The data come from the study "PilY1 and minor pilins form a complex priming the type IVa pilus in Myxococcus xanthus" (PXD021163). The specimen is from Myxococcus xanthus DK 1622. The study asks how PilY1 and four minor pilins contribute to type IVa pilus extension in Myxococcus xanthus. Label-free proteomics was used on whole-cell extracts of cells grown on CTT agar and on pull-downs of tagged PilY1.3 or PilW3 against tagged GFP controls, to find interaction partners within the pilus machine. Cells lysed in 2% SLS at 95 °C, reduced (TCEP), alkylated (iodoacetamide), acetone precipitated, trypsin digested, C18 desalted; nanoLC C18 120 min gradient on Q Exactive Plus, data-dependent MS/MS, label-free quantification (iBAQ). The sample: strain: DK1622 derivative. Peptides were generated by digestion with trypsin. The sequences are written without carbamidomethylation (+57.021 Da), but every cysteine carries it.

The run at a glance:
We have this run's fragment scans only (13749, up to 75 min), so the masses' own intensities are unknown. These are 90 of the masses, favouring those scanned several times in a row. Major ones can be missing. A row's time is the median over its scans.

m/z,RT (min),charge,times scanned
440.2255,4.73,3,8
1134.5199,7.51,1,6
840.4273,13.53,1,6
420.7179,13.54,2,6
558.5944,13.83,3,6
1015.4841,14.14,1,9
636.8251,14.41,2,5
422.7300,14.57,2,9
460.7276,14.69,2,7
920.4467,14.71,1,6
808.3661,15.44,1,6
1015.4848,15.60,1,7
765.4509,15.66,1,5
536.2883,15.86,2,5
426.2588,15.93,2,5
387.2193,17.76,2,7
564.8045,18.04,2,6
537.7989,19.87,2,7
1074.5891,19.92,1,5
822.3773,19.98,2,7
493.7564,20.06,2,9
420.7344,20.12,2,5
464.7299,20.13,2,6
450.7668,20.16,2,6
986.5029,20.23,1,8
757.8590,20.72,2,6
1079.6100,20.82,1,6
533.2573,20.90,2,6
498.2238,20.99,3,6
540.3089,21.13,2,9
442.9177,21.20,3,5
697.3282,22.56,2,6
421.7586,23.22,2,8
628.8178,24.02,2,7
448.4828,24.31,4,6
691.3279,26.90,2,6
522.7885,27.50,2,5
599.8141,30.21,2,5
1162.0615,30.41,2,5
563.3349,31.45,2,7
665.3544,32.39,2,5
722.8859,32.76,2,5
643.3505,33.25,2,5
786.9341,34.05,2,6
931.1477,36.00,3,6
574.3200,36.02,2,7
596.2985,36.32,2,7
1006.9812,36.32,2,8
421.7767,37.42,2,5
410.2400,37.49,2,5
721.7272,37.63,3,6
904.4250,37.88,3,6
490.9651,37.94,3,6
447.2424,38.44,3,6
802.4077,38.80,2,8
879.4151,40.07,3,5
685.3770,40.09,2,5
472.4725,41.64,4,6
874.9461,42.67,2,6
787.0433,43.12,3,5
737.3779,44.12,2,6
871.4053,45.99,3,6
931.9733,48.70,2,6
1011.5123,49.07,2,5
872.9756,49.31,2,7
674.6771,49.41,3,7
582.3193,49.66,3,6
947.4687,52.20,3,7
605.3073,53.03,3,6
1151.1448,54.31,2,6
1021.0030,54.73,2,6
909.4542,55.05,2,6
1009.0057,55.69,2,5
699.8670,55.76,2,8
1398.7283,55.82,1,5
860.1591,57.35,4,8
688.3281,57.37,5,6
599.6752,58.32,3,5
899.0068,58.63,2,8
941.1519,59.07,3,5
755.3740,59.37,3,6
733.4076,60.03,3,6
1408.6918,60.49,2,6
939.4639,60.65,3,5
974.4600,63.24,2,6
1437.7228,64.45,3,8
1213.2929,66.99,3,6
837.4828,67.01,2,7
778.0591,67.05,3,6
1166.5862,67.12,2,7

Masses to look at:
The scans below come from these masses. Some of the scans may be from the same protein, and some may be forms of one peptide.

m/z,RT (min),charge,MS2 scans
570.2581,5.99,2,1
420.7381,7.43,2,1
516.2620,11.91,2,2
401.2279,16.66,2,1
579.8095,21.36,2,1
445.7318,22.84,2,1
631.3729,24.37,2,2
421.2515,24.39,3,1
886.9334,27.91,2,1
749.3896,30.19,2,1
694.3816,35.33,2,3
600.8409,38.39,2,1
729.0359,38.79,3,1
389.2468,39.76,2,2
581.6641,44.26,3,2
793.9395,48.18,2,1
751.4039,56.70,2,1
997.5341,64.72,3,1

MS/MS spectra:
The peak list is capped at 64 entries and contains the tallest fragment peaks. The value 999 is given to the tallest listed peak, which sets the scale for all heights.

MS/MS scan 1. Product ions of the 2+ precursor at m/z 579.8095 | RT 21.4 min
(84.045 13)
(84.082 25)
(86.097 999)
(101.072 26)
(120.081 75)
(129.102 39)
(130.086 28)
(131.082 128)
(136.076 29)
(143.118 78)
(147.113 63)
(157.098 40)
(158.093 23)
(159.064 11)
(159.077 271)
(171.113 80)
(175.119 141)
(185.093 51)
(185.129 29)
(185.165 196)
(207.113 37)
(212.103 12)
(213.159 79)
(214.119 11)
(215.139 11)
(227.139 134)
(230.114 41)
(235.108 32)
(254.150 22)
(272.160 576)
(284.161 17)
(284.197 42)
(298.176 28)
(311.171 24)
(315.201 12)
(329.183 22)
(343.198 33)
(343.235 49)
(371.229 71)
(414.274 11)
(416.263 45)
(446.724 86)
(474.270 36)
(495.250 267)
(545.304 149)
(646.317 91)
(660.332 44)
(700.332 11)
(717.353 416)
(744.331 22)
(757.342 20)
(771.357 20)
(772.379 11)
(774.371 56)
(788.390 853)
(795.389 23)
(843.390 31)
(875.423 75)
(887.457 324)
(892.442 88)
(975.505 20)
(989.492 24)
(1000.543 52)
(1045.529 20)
Candidates:
1. SALVAGDEQLR	0.99
From: Efflux transporter, HAE1 family, outer membrane efflux protein (MXAN_5030, Q1D2D8)
Assigned peaks: imm E-H2O 84.045 | imm L/I 86.097 | imm Q 101.072 | a_2 131.082 | internal-VA-CO 143.118 | y_1-NH3 158.093 | b_2 159.077 | internal-VA 171.113 | y_1 175.119 | internal-AL 185.129 | internal-LV-CO 185.165 | internal-LV 213.159 | b_3-H2O 254.150 | b_3 272.160 | internal-ALV 284.197 | a_4 343.235 | b_4 371.229 | y_3 416.263 | y_4 545.304 | y_5 660.332 | y_6-NH3 700.332 | y_6 717.353 | y_7-NH3 771.357 | y_7 788.390 | y_8 887.457 | y_9 1000.543

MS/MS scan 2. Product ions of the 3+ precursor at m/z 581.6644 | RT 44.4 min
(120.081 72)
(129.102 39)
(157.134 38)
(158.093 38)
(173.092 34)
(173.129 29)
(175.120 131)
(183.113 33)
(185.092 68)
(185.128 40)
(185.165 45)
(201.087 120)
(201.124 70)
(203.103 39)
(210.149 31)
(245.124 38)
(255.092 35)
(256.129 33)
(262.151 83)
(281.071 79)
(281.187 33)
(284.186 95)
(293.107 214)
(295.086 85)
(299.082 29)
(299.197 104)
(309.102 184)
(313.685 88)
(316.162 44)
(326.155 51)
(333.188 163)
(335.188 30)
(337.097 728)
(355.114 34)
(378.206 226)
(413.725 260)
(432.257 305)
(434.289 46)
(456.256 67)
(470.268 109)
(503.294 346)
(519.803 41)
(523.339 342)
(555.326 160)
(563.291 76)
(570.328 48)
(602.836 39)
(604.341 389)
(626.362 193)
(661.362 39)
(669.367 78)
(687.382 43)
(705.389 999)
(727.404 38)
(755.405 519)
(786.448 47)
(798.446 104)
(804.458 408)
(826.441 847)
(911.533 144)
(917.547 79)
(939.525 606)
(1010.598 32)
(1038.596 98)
Candidates:
1. RAVEVAEALVTTAVASR	0.99
From: Efflux transporter, HAE1 family, outer membrane efflux protein (MXAN_5030, Q1D2D8)
Assigned peaks: internal-AL-CO 157.134 | y_1-NH3 158.093 | internal-TA 173.092 | internal-VT-CO 173.129 | y_1 175.120 | internal-VT-H2O 183.113 | internal-TT-H2O 185.092 | internal-AL 185.128 | internal-AE 201.087 | internal-VT 201.124 | internal-TT 203.103 | y_2-NH3 245.124 | y_2 262.151 | b_6++ 313.685 | y_3-NH3 316.162 | y_3 333.188 | b_7++ 378.206 | b_8++ 413.725 | y_4 432.257 | b_4 456.256 | b_9++ 470.268 | y_5 503.294 | b_10++ 519.803 | b_5 555.326 | b_11++ 570.328 | y_6 604.341 | b_6 626.362 | y_7-H2O 687.382 | y_7 705.389 | b_7 755.405 | y_8-H2O 786.448 | a_8 798.446 | y_8 804.458 | b_8 826.441 | a_9 911.533 | y_9 917.547 | b_9 939.525 | a_10 1010.598 | b_10 1038.596

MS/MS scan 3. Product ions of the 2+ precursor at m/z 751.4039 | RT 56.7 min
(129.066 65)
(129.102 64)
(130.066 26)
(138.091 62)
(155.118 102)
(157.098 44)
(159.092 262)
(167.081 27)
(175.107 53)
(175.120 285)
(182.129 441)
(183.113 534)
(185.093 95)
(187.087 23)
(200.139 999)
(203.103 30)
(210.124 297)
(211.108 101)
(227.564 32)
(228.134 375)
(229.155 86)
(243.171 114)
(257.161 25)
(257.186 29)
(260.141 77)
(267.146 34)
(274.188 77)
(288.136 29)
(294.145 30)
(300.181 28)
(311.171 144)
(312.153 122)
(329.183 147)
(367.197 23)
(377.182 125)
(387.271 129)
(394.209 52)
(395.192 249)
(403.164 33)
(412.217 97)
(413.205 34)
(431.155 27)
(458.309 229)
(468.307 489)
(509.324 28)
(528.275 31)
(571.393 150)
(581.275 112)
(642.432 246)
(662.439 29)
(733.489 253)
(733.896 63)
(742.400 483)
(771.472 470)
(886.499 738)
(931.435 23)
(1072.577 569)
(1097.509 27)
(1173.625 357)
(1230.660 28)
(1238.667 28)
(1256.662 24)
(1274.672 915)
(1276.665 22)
Candidates:
1. QVTTWDEALALVR	0.99
From: Efflux transporter, HAE1 family, outer membrane efflux protein (MXAN_5030, Q1D2D8)
Assigned peaks: imm W 159.092 | internal-TT-CO 175.107 | y_1 175.120 | internal-TT-H2O 185.093 | a_2 200.139 | internal-TT 203.103 | b_2-H2O 210.124 | b_2-NH3 211.108 | b_2 228.134 | y_2-NH3 257.161 | internal-TW-CO 260.141 | y_2 274.188 | internal-TW 288.136 | b_3-H2O 311.171 | b_3-NH3 312.153 | b_3 329.183 | y_3 387.271 | internal-TWD 403.164 | b_4-H2O 412.217 | b_4-NH3 413.205 | internal-WDE 431.155 | y_4 458.309 | y_9-NH3++ 528.275 | y_5 571.393 | y_6 642.432 | p-H2O++ 742.400 | y_7 771.472 | y_8 886.499 | y_9 1072.577 | y_10 1173.625 | y_11-H2O 1256.662 | y_11 1274.672

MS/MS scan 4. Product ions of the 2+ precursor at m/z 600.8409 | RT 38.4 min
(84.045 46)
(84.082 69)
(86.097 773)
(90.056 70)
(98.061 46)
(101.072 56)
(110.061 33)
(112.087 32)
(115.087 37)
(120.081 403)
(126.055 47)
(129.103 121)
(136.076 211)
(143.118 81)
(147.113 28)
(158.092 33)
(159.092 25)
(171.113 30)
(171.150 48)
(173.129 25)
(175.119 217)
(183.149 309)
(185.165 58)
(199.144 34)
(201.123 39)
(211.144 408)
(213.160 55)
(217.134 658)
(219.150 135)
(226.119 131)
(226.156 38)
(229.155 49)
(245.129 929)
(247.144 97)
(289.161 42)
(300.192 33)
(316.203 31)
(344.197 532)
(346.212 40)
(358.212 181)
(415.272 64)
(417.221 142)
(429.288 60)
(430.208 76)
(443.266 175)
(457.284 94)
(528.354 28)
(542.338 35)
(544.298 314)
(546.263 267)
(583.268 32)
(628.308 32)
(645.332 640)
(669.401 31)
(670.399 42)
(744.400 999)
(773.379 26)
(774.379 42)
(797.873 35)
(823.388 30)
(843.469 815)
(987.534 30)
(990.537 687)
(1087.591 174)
Candidates:
1. IPFVVVEQNR	0.99
From: Potassium efflux system family protein (MXAN_2260, Q1DA42)
Assigned peaks: imm E-H2O 84.045 | imm L/I 86.097 | imm Q 101.072 | imm R-NH3 112.087 | imm F 120.081 | y_1-NH3 158.092 | internal-VV-CO 171.150 | y_1 175.119 | a_2 183.149 | internal-VV 199.144 | b_2 211.144 | internal-PF-CO 217.134 | internal-FV-CO 219.150 | internal-PF 245.129 | internal-FV 247.144 | y_2 289.161 | internal-PFV 344.197 | internal-FVV 346.212 | b_3 358.212 | y_3 417.221 | a_4 429.288 | internal-PFVV 443.266 | b_4 457.284 | internal-PFVVV 542.338 | y_9++ 544.298 | y_4 546.263 | y_5-NH3 628.308 | y_5 645.332 | y_6 744.400 | y_7 843.469 | y_8 990.537 | y_9 1087.591

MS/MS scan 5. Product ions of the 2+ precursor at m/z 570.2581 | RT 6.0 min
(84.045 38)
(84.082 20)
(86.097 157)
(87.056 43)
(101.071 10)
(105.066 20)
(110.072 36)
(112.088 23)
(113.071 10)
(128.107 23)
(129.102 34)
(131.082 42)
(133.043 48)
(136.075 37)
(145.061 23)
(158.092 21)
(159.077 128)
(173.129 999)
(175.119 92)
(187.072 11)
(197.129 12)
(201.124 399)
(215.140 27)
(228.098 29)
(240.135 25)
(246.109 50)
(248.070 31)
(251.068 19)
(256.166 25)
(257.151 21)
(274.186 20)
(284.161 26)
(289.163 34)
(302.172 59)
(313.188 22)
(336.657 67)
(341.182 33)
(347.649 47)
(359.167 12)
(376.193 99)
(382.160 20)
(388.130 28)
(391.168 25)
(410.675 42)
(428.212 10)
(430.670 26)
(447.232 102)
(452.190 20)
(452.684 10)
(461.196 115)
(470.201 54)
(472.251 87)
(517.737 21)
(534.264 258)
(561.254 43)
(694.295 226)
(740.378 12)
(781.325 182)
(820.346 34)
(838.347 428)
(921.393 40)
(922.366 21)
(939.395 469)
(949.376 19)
Candidates:
1. SLTGSCSASNR	0.99
From: Lipoprotein (MXAN_5296, Q1D1M6)
Assigned peaks: imm L/I 86.097 | imm N 87.056 | imm R-NH3 112.088 | internal-TG-CO 131.082 | imm C(cam) 133.043 | internal-GS 145.061 | y_1-NH3 158.092 | internal-TG 159.077 | a_2 173.129 | y_1 175.119 | internal-LT-H2O 197.129 | b_2 201.124 | internal-LT 215.140 | internal-TGS-H2O 228.098 | internal-TGS 246.109 | internal-SC 248.070 | b_3-H2O 284.161 | y_2 289.163 | b_3 302.172 | b_4-H2O 341.182 | y_6++ 347.649 | y_3-NH3 359.167 | y_3 376.193 | y_7-H2O++ 382.160 | y_7++ 391.168 | y_8-H2O++ 410.675 | b_5-H2O 428.212 | y_4 447.232 | y_9-H2O++ 461.196 | y_9++ 470.201 | y_10-H2O++ 517.737 | y_5 534.264 | p-H2O++ 561.254 | y_6 694.295 | y_7 781.325 | y_8 838.347 | y_9-H2O 921.393 | y_9-NH3 922.366 | y_9 939.395

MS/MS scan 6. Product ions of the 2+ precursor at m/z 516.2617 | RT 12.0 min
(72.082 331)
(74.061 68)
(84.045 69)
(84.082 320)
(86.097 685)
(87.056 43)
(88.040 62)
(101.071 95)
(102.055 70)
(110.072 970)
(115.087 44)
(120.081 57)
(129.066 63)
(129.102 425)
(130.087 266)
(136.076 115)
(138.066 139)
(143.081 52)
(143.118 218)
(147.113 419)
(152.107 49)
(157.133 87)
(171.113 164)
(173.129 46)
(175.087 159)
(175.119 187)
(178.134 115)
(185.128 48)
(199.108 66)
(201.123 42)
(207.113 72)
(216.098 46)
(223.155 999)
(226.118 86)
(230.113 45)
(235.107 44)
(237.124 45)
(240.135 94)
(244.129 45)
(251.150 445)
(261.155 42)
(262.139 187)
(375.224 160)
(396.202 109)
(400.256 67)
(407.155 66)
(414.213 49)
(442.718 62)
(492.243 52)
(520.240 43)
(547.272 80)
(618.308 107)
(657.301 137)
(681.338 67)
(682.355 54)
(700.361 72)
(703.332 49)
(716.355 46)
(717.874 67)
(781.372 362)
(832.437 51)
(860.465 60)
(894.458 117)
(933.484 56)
Candidates:
1. HIYAGDLDK	0.99
From: MotA/TolQ/ExbB proton channel family protein (MXAN_6862, Q1CX94)
Assigned peaks: imm K-NH3 84.082 | imm L/I 86.097 | imm D 88.040 | internal-AG-CO 101.071 | imm H 110.072 | internal-AG 129.066 | y_1-H2O 129.102 | y_1-NH3 130.087 | imm Y 136.076 | y_1 147.113 | internal-YA-CO 207.113 | a_2 223.155 | internal-YA 235.107 | y_2-H2O 244.129 | b_2 251.150 | y_2 262.139 | y_3 375.224 | b_3-H2O 396.202 | internal-YAGD 407.155 | b_3 414.213 | y_5 547.272 | y_6 618.308 | b_6 657.301 | y_7 781.372 | y_8 894.458

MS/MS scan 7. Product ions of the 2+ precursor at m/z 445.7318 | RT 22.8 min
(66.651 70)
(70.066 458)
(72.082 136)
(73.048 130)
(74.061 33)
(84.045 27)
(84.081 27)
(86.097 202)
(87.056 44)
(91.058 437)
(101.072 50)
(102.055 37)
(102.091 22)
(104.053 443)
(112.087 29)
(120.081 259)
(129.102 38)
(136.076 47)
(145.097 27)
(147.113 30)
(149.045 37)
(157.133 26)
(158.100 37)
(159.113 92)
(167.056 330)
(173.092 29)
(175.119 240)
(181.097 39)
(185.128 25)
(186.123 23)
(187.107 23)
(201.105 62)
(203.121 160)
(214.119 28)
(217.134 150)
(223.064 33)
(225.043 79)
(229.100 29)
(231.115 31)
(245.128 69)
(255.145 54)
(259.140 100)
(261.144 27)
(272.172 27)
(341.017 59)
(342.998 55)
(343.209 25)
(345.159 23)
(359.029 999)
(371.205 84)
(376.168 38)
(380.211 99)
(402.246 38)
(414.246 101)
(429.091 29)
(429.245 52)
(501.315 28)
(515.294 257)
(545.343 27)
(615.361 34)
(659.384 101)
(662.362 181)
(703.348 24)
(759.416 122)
Candidates:
1. MPFTAAPR	0.99
From: Farnesoic acid O-methyl transferase domain-containing protein (MXAN_5867, Q1D019)
Assigned peaks: imm P 70.066 | imm T 74.061 | imm M 104.053 | imm R-NH3 112.087 | imm F 120.081 | y_1 175.119 | a_2 201.105 | b_2 229.100 | y_2-NH3 255.145 | y_2 272.172 | y_3 343.209 | y_7-H2O++ 371.205 | b_3 376.168 | y_7++ 380.211 | y_4 414.246 | y_5 515.294 | y_6 662.362 | y_7 759.416

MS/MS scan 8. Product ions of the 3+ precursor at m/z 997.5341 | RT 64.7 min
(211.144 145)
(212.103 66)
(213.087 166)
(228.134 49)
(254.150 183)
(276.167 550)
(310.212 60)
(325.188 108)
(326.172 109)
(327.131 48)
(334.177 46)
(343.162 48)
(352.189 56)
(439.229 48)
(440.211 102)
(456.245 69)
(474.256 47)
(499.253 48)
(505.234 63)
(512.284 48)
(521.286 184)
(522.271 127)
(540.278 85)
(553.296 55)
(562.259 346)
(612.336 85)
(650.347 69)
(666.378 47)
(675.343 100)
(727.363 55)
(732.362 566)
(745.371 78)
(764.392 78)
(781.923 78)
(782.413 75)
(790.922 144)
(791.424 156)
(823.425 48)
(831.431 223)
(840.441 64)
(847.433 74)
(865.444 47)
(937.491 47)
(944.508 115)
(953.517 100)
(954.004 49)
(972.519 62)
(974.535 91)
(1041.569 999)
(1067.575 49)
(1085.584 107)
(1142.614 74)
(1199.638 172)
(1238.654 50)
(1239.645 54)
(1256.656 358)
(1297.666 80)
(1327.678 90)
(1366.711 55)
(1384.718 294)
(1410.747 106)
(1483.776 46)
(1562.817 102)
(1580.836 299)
Candidates:
1. LSSSVGVDLLNPDLPVGAGGTPLVGIGGGDTR	0.50
2. LSSSVGVDLLNPDLPVGAGGTPLVGLGGGDTR	0.50
From: Efflux transporter, HAE1 family, outer membrane efflux protein (MXAN_5030, Q1D2D8)
Assigned peaks for the first candidate: internal-LP 211.144 | internal-NP 212.103 | internal-PD 213.087 | internal-LN 228.134 | internal-PVG 254.150 | y_2 276.167 | internal-LPV 310.212 | internal-LNP 325.188 | internal-PDL 326.172 | internal-NPD 327.131 | internal-PVGAGG 439.229 | internal-LNPD 440.211 | b_5-H2O 456.245 | b_5 474.256 | y_5 505.234 | y_11-H2O++ 512.284 | y_11++ 521.286 | y_6 562.259 | b_7-H2O 612.336 | y_7 675.343 | b_8-H2O 727.363 | y_8 732.362 | b_8 745.371 | y_18-H2O++ 781.923 | y_18-NH3++ 782.413 | y_18++ 790.922 | y_18++ M+1 791.424 | y_9 831.431 | b_9-H2O 840.441 | y_10 944.508 | y_11 1041.569 | b_11-H2O 1067.575 | b_11 1085.584 | y_12 1142.614 | y_13 1199.638 | y_14-H2O 1238.654 | y_14 1256.656 | b_13 1297.666 | y_16-H2O 1366.711 | y_16 1384.718 | b_14 1410.747 | y_17 1483.776 | y_18-H2O 1562.817 | y_18 1580.836

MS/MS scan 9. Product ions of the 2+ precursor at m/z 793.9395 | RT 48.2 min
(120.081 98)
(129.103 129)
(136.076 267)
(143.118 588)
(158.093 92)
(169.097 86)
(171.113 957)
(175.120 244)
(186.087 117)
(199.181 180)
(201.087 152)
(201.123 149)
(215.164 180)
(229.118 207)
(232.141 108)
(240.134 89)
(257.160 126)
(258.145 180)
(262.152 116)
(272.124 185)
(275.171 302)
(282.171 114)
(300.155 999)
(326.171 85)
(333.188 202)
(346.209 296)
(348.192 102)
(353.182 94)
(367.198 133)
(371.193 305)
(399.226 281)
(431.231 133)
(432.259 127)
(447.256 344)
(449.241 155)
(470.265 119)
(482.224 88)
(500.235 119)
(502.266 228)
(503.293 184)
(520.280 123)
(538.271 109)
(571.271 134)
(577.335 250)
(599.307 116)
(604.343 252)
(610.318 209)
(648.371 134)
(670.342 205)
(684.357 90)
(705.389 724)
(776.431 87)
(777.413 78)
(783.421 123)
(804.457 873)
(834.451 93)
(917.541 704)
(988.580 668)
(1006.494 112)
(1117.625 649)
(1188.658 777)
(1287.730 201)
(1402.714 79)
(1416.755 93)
Relative to scan 2, the neutral mass is about 156.11 Da lighter. Recurring here: scan 2's y_2, y_3, y_4, y_5, y_6, y_7, y_8 and y_9. Shifted by that mass: that scan's b_4 to 300.155 (b_3 here), b_5 to 399.226 (b_4 here), b_6 to 470.265 (b_5 here), b_7 to 599.307 (b_6 here), b_8 to 670.342 (b_7 here).
Candidates:
1. AVEVAEALVTTAVASR	0.99
From: Efflux transporter, HAE1 family, outer membrane efflux protein (MXAN_5030, Q1D2D8)
Assigned peaks: a_2 143.118 | y_1-NH3 158.093 | b_2 171.113 | y_1 175.120 | internal-AE 201.087 | internal-VT 201.123 | internal-VE 229.118 | internal-VAS-H2O 240.134 | internal-VAS 258.145 | y_2 262.152 | internal-AEA 272.124 | b_3 300.155 | y_3 333.188 | internal-VAEA 371.193 | b_4 399.226 | y_4 432.259 | b_5 470.265 | y_5 503.293 | b_6 599.307 | y_6 604.343 | b_7 670.342 | y_7 705.389 | b_8 783.421 | y_8 804.457 | y_9 917.541 | y_10 988.580 | y_11 1117.625 | y_12 1188.658 | y_13 1287.730 | y_14 1416.755
Further peaks fit a co-eluting peptide: LLGGADVQWAPIYGK, charge 2, m/z 794.43; its peaks: y_3 367.198 | y_5 577.335 | y_6 648.371 | y_7 834.451

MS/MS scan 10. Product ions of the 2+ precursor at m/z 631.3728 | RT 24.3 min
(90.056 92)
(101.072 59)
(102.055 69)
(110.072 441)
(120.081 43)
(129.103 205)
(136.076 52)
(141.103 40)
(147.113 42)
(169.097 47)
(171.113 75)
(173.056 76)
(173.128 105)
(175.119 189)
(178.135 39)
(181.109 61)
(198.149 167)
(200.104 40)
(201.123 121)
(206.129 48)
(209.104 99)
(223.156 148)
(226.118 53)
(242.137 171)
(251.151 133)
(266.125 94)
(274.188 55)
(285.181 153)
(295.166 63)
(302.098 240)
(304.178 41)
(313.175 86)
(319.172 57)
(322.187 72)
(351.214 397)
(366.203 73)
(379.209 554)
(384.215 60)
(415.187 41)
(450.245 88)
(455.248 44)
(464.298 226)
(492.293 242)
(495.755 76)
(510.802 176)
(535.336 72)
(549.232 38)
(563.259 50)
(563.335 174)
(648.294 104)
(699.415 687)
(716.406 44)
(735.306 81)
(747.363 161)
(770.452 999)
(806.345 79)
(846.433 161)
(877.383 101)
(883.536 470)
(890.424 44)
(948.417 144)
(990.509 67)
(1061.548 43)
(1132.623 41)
Candidates:
1. LGAHIAPALAATR	0.99
From: Lipoprotein (MXAN_5296, Q1D1M6)
Assigned peaks: imm H 110.072 | internal-AP-CO 141.103 | internal-AP 169.097 | b_2 171.113 | y_1 175.119 | internal-AH-CO 181.109 | internal-AH 209.104 | internal-HI-CO 223.156 | internal-HI 251.151 | internal-GAH 266.125 | internal-AHI 322.187 | a_4 351.214 | b_4 379.209 | a_5 464.298 | b_5 492.293 | y_10++ 510.802 | a_6 535.336 | b_6 563.335 | y_7 699.415 | y_8 770.452 | y_9 883.536

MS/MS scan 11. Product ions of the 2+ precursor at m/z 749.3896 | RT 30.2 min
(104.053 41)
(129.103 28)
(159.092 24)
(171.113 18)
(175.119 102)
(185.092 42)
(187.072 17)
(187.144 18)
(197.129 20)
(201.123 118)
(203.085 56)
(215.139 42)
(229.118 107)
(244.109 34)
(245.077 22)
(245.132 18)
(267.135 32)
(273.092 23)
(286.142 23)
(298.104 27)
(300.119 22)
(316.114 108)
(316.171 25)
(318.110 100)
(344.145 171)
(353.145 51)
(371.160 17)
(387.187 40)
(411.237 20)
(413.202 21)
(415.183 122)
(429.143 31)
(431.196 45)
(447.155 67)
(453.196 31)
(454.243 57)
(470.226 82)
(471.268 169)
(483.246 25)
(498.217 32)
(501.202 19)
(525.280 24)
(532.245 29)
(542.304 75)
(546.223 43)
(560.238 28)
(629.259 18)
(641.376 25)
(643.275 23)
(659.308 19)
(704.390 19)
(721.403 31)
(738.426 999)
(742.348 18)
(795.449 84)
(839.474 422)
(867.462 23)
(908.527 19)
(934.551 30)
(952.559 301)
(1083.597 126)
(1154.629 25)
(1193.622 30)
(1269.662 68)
Candidates:
1. VEDAMLTPVAPAQR	0.99
From: Efflux transporter, HAE1 family, outer membrane efflux protein (MXAN_5030, Q1D2D8)
Assigned peaks: imm M 104.053 | internal-VA 171.113 | y_1 175.119 | internal-DA 187.072 | internal-LT-CO 187.144 | internal-PV 197.129 | a_2 201.123 | internal-AM 203.085 | internal-LT 215.139 | b_2 229.118 | internal-ED 245.077 | internal-ML 245.132 | internal-EDA-H2O 298.104 | internal-EDA 316.114 | internal-AML 316.171 | internal-DAM 318.110 | b_3 344.145 | a_4 387.187 | y_8-H2O++ 411.237 | b_4 415.183 | internal-DAML 431.196 | internal-EDAM 447.155 | y_4-NH3 454.243 | y_4 471.268 | y_5-NH3 525.280 | y_5 542.304 | b_5 546.223 | y_6 641.376 | b_6 659.308 | y_7-NH3 721.403 | y_7 738.426 | b_7-H2O 742.348 | y_8 839.474 | y_9-H2O 934.551 | y_9 952.559 | y_10 1083.597 | y_11 1154.629 | y_12 1269.662

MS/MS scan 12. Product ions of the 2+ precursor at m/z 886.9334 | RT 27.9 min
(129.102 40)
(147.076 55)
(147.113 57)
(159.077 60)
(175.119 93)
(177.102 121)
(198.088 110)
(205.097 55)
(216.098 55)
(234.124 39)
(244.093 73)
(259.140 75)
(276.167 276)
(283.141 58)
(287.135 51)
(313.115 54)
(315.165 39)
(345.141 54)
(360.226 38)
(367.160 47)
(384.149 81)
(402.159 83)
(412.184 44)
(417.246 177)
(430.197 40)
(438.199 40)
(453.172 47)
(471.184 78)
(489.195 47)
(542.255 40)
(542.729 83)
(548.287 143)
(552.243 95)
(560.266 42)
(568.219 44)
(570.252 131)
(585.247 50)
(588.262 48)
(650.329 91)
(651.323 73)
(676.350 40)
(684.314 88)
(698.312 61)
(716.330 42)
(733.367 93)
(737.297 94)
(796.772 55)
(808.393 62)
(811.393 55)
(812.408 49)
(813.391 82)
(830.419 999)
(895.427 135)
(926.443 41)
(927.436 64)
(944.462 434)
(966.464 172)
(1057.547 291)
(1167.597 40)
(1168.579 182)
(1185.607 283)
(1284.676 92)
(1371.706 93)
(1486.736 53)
Candidates:
1. GTGADSVQLNPGQMGNVK	0.99
From: Lipoprotein (MXAN_5296, Q1D1M6)
Assigned peaks: y_1-H2O 129.102 | y_1 147.113 | b_2 159.077 | b_3-H2O 198.088 | b_3 216.098 | internal-GAD 244.093 | a_4 259.140 | internal-PGQ 283.141 | b_4 287.135 | internal-SVQ 315.165 | internal-TGAD 345.141 | y_3 360.226 | b_5-H2O 384.149 | b_5 402.159 | y_4 417.246 | internal-DSVQ 430.197 | b_6-H2O 471.184 | b_6 489.195 | y_5 548.287 | a_7 560.266 | b_7-H2O 570.252 | internal-PGQMGN 585.247 | b_7 588.262 | y_6 676.350 | b_8-H2O 698.312 | y_7 733.367 | b_9-H2O 811.393 | y_8-NH3 813.391 | y_8 830.419 | y_9-NH3 927.436 | y_9 944.462 | y_10 1057.547 | y_11-NH3 1168.579 | y_11 1185.607 | y_12 1284.676 | y_13 1371.706 | y_14 1486.736

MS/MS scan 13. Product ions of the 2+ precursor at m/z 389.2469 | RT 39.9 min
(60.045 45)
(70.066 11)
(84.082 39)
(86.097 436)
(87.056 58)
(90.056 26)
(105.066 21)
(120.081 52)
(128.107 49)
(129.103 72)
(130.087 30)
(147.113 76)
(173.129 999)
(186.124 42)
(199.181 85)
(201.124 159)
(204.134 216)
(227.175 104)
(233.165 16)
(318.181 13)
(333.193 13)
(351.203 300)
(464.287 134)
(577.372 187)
Candidates:
1. SIILFGK	0.99
From: MotA/TolQ/ExbB proton channel family protein (MXAN_6862, Q1CX94)
Assigned peaks: a_1 60.045 | imm K-NH3 84.082 | imm L/I 86.097 | imm F 120.081 | y_1-H2O 129.103 | y_1-NH3 130.087 | y_1 147.113 | a_2 173.129 | y_2-H2O 186.124 | internal-II-CO 199.181 | b_2 201.124 | y_2 204.134 | internal-II 227.175 | internal-LFG 318.181 | y_3-H2O 333.193 | y_3 351.203 | y_4 464.287 | y_5 577.372

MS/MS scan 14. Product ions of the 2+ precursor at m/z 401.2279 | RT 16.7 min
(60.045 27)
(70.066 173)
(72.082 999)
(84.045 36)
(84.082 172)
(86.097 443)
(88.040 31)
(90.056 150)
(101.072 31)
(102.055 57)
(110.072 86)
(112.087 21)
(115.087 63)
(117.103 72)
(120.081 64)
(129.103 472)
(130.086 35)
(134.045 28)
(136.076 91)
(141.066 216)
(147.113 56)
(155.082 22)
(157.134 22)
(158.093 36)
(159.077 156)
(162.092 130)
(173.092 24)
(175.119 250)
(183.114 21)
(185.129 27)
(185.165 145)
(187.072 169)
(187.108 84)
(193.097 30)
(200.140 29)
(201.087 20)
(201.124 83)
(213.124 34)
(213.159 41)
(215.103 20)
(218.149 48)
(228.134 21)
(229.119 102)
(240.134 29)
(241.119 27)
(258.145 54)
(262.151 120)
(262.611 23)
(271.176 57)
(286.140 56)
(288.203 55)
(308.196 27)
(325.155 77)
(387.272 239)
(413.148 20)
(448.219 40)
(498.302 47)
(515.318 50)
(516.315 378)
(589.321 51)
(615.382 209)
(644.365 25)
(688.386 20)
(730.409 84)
Candidates:
1. ADVEIVR	0.70
2. other	0.30
Assigned peaks: imm V 72.082 | imm E-H2O 84.045 | imm L/I 86.097 | imm D 88.040 | imm E 102.055 | imm R-NH3 112.087 | y_1-NH3 158.093 | a_2 159.077 | y_1 175.119 | internal-IV-CO 185.165 | b_2 187.072 | internal-DV-CO 187.108 | internal-VE-CO 201.124 | internal-IV 213.159 | internal-DV 215.103 | internal-VE 229.119 | a_3 258.145 | b_3 286.140 | y_5++ 308.196 | y_3 387.272 | y_4-H2O 498.302 | y_4 516.315 | y_5 615.382 | y_6 730.409

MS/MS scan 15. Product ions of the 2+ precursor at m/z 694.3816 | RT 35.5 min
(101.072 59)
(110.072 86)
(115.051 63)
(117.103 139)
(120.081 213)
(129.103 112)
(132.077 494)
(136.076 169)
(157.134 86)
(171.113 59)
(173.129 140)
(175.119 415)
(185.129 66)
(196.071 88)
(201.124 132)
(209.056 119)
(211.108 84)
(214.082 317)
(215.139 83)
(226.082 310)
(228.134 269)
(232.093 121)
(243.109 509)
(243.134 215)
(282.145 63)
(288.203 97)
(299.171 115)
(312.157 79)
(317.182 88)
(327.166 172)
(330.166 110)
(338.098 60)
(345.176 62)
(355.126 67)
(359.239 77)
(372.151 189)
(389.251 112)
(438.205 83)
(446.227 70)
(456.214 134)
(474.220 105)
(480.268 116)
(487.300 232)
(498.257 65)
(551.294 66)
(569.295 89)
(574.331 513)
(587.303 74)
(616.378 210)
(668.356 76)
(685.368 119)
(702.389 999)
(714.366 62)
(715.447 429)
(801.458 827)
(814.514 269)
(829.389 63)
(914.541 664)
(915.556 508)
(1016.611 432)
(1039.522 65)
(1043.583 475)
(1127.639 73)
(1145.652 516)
Candidates:
1. GSSLELVQSGAALR	0.99
From: Efflux transporter, HAE1 family, outer membrane efflux protein (MXAN_5030, Q1D2D8)
Assigned peaks: imm Q 101.072 | internal-AL-CO 157.134 | internal-SL-CO 173.129 | y_1 175.119 | internal-AL 185.129 | internal-SL 201.124 | b_3-H2O 214.082 | internal-LE-CO 215.139 | internal-VQ 228.134 | b_3 232.093 | internal-LE 243.134 | y_2 288.203 | internal-SLE-H2O 312.157 | a_4 317.182 | b_4-H2O 327.166 | internal-SLE 330.166 | b_4 345.176 | y_3 359.239 | a_5 446.227 | b_5 474.220 | y_5 487.300 | b_6-H2O 569.295 | y_6 574.331 | b_6 587.303 | b_7-H2O 668.356 | y_7 702.389 | y_8 801.458 | y_9 914.541 | y_10 1043.583
Further peaks fit a co-eluting peptide: NQETTVVNITLR, charge 2, m/z 694.38; its peaks: b_2 243.109 | b_3 372.151 | y_3 389.251 | y_5 616.378 | y_6 715.447 | y_7 814.514 | y_8 915.556 | y_9 1016.611 | y_10 1145.652

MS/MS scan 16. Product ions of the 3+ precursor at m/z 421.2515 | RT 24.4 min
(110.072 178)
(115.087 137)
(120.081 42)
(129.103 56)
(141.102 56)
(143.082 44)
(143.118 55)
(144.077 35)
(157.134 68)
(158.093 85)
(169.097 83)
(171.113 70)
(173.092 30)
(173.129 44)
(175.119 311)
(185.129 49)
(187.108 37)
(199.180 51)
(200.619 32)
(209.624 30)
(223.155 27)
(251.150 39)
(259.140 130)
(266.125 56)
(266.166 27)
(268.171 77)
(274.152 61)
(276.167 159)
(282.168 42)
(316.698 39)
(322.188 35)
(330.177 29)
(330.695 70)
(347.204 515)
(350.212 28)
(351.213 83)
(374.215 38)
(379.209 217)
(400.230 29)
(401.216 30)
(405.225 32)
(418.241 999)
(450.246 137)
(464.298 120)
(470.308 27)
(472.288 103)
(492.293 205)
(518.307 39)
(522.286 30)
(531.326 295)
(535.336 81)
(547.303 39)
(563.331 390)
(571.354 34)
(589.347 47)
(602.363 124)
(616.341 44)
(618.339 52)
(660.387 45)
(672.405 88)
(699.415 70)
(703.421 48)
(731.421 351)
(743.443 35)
The same neutral mass as scan 10, in a different charge state and at about the same time. The peaks in common include scan 10's b_2, b_4, b_5, b_6, y_1 and y_7.
Candidates:
1. LGAHIAPALAATR	0.99
From: Lipoprotein (MXAN_5296, Q1D1M6)
Assigned peaks: imm H 110.072 | internal-AA-CO 115.087 | internal-AP-CO 141.102 | internal-AA 143.082 | a_2 143.118 | internal-IA-CO 157.134 | y_1-NH3 158.093 | internal-AP 169.097 | b_2 171.113 | internal-AT 173.092 | y_1 175.119 | internal-IA 185.129 | y_4-H2O++ 200.619 | y_4++ 209.624 | internal-HI-CO 223.155 | internal-HI 251.150 | y_2-NH3 259.140 | internal-GAH 266.125 | y_5++ 266.166 | y_2 276.167 | b_6++ 282.168 | internal-AHI 322.188 | y_3-NH3 330.177 | b_7++ 330.695 | y_3 347.204 | y_7++ 350.212 | a_4 351.213 | b_4 379.209 | y_4-H2O 400.230 | y_4-NH3 401.216 | y_4 418.241 | a_5 464.298 | b_5 492.293 | y_5 531.326 | a_6 535.336 | b_6 563.331 | y_6 602.363 | b_7 660.387 | y_7 699.415 | a_8 703.421 | b_8 731.421
Further peaks fit a co-eluting peptide: VATVSLPR, charge 2, m/z 421.76; its peaks: y_4 472.288 | y_5 571.354 | y_6 672.405 | y_7 743.443

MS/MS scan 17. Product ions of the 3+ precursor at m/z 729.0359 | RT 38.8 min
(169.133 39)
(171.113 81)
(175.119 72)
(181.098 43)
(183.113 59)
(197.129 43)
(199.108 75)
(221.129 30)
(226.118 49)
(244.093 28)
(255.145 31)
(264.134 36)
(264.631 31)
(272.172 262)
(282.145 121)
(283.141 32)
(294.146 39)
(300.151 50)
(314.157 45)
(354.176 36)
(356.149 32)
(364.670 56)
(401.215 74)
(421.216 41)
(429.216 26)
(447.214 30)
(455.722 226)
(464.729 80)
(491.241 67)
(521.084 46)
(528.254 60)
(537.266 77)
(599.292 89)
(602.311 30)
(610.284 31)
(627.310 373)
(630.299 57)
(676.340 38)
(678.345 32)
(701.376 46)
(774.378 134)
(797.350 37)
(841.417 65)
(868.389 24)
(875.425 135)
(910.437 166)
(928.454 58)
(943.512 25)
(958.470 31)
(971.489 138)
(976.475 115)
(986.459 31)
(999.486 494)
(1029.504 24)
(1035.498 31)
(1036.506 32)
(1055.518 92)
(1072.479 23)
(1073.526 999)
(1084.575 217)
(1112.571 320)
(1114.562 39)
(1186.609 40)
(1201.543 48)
Candidates:
1. RQNEAELSALPTTFPEEPR	0.99
From: Lipoprotein (MXAN_5296, Q1D1M6)
Assigned peaks: internal-PT-CO 171.113 | y_1 175.119 | internal-PT-H2O 181.098 | internal-PT 199.108 | internal-NE 244.093 | y_2-NH3 255.145 | b_4++ 264.631 | y_2 272.172 | b_5++ 300.151 | y_5++ 314.157 | b_6++ 364.670 | y_3 401.215 | b_7++ 421.216 | y_7-H2O++ 429.216 | b_8-H2O++ 455.722 | b_8++ 464.729 | b_9-H2O++ 491.241 | b_4 528.254 | y_9++ 537.266 | b_5 599.292 | y_5-NH3 610.284 | y_5 627.310 | y_6 774.378 | b_7 841.417 | y_7 875.425 | b_8-H2O 910.437 | b_8 928.454 | y_8-H2O 958.470 | a_9 971.489 | y_8 976.475 | b_9 999.486 | y_9-H2O 1055.518 | y_9 1073.526 | a_10 1084.575 | b_10 1112.571 | y_10 1186.609

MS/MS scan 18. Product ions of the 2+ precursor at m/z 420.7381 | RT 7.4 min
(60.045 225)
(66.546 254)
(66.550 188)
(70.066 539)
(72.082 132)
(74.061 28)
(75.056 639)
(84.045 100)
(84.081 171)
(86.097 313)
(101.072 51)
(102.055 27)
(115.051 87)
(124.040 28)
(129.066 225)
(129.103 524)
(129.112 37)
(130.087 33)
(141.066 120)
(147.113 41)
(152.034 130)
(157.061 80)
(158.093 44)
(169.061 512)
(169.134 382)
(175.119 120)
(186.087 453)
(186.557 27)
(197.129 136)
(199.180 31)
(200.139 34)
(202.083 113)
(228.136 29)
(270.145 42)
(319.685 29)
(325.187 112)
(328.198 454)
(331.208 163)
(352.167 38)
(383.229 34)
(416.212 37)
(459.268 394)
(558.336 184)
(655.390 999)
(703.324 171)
Candidates:
1. GQPVQVGR	0.99
From: Farnesoic acid O-methyl transferase domain-containing protein (MXAN_5867, Q1D019)
Assigned peaks: imm P 70.066 | imm V 72.082 | imm Q-NH3 84.045 | imm Q 101.072 | a_2 158.093 | b_2-NH3 169.061 | internal-PV-CO 169.134 | y_1 175.119 | b_2 186.087 | internal-PV 197.129 | internal-VQ-CO 200.139 | internal-VQ 228.136 | y_6-NH3++ 319.685 | internal-QPV 325.187 | y_6++ 328.198 | y_3 331.208 | y_4 459.268 | y_5 558.336 | y_6 655.390

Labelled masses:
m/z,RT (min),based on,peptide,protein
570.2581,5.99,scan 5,SLTGSCSASNR,Lipoprotein (Q1D1M6)
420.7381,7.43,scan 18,GQPVQVGR,Farnesoic acid O-methyl transferase domain-containing protein (Q1D019)
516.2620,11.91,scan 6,HIYAGDLDK,MotA/TolQ/ExbB proton channel family protein (Q1CX94)
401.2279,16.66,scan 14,ADVEIVR (uncertain),-
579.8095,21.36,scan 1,SALVAGDEQLR,"Efflux transporter, HAE1 family, outer membrane efflux protein (Q1D2D8)"
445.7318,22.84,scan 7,MPFTAAPR,Farnesoic acid O-methyl transferase domain-containing protein (Q1D019)
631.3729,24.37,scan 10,LGAHIAPALAATR,Lipoprotein (Q1D1M6)
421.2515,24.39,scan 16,LGAHIAPALAATR,Lipoprotein (Q1D1M6)
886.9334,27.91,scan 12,GTGADSVQLNPGQMGNVK,Lipoprotein (Q1D1M6)
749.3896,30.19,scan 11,VEDAMLTPVAPAQR,"Efflux transporter, HAE1 family, outer membrane efflux protein (Q1D2D8)"
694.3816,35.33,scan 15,GSSLELVQSGAALR,"Efflux transporter, HAE1 family, outer membrane efflux protein (Q1D2D8)"
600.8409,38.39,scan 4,IPFVVVEQNR,Potassium efflux system family protein (Q1DA42)
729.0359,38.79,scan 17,RQNEAELSALPTTFPEEPR,Lipoprotein (Q1D1M6)
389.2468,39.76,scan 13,SIILFGK,MotA/TolQ/ExbB proton channel family protein (Q1CX94)
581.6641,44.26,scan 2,RAVEVAEALVTTAVASR,"Efflux transporter, HAE1 family, outer membrane efflux protein (Q1D2D8)"
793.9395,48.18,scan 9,AVEVAEALVTTAVASR,"Efflux transporter, HAE1 family, outer membrane efflux protein (Q1D2D8)"
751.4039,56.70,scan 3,QVTTWDEALALVR,"Efflux transporter, HAE1 family, outer membrane efflux protein (Q1D2D8)"
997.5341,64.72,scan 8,LSSSVGVDLLNPDLPVGAGGTPLVGIGGGDTR (I or L uncertain),"Efflux transporter, HAE1 family, outer membrane efflux protein (Q1D2D8)"

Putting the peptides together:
- Scans 1, 2, 3, 8, 9, 11 and 15: 7 peptides of Efflux transporter, HAE1 family, outer membrane efflux protein (MXAN_5030, Q1D2D8). These scans cover residues 34-60, 93-124, 232-242, 385-401 and 420-433 of its 462 residues.
- Scans 5, 10, 12, 16 and 17: 4 peptides of Lipoprotein (MXAN_5296, Q1D1M6). These scans cover residues 128-157 and 261-291 of its 367 residues.
- Scans 6 and 13: 2 peptides of MotA/TolQ/ExbB proton channel family protein (MXAN_6862, Q1CX94). These scans cover residues 55-61 and 76-84 of its 245 residues.
- Scans 7 and 18: 2 peptides of Farnesoic acid O-methyl transferase domain-containing protein (MXAN_5867, Q1D019). These scans cover residues 210-217 and 278-285 of its 478 residues.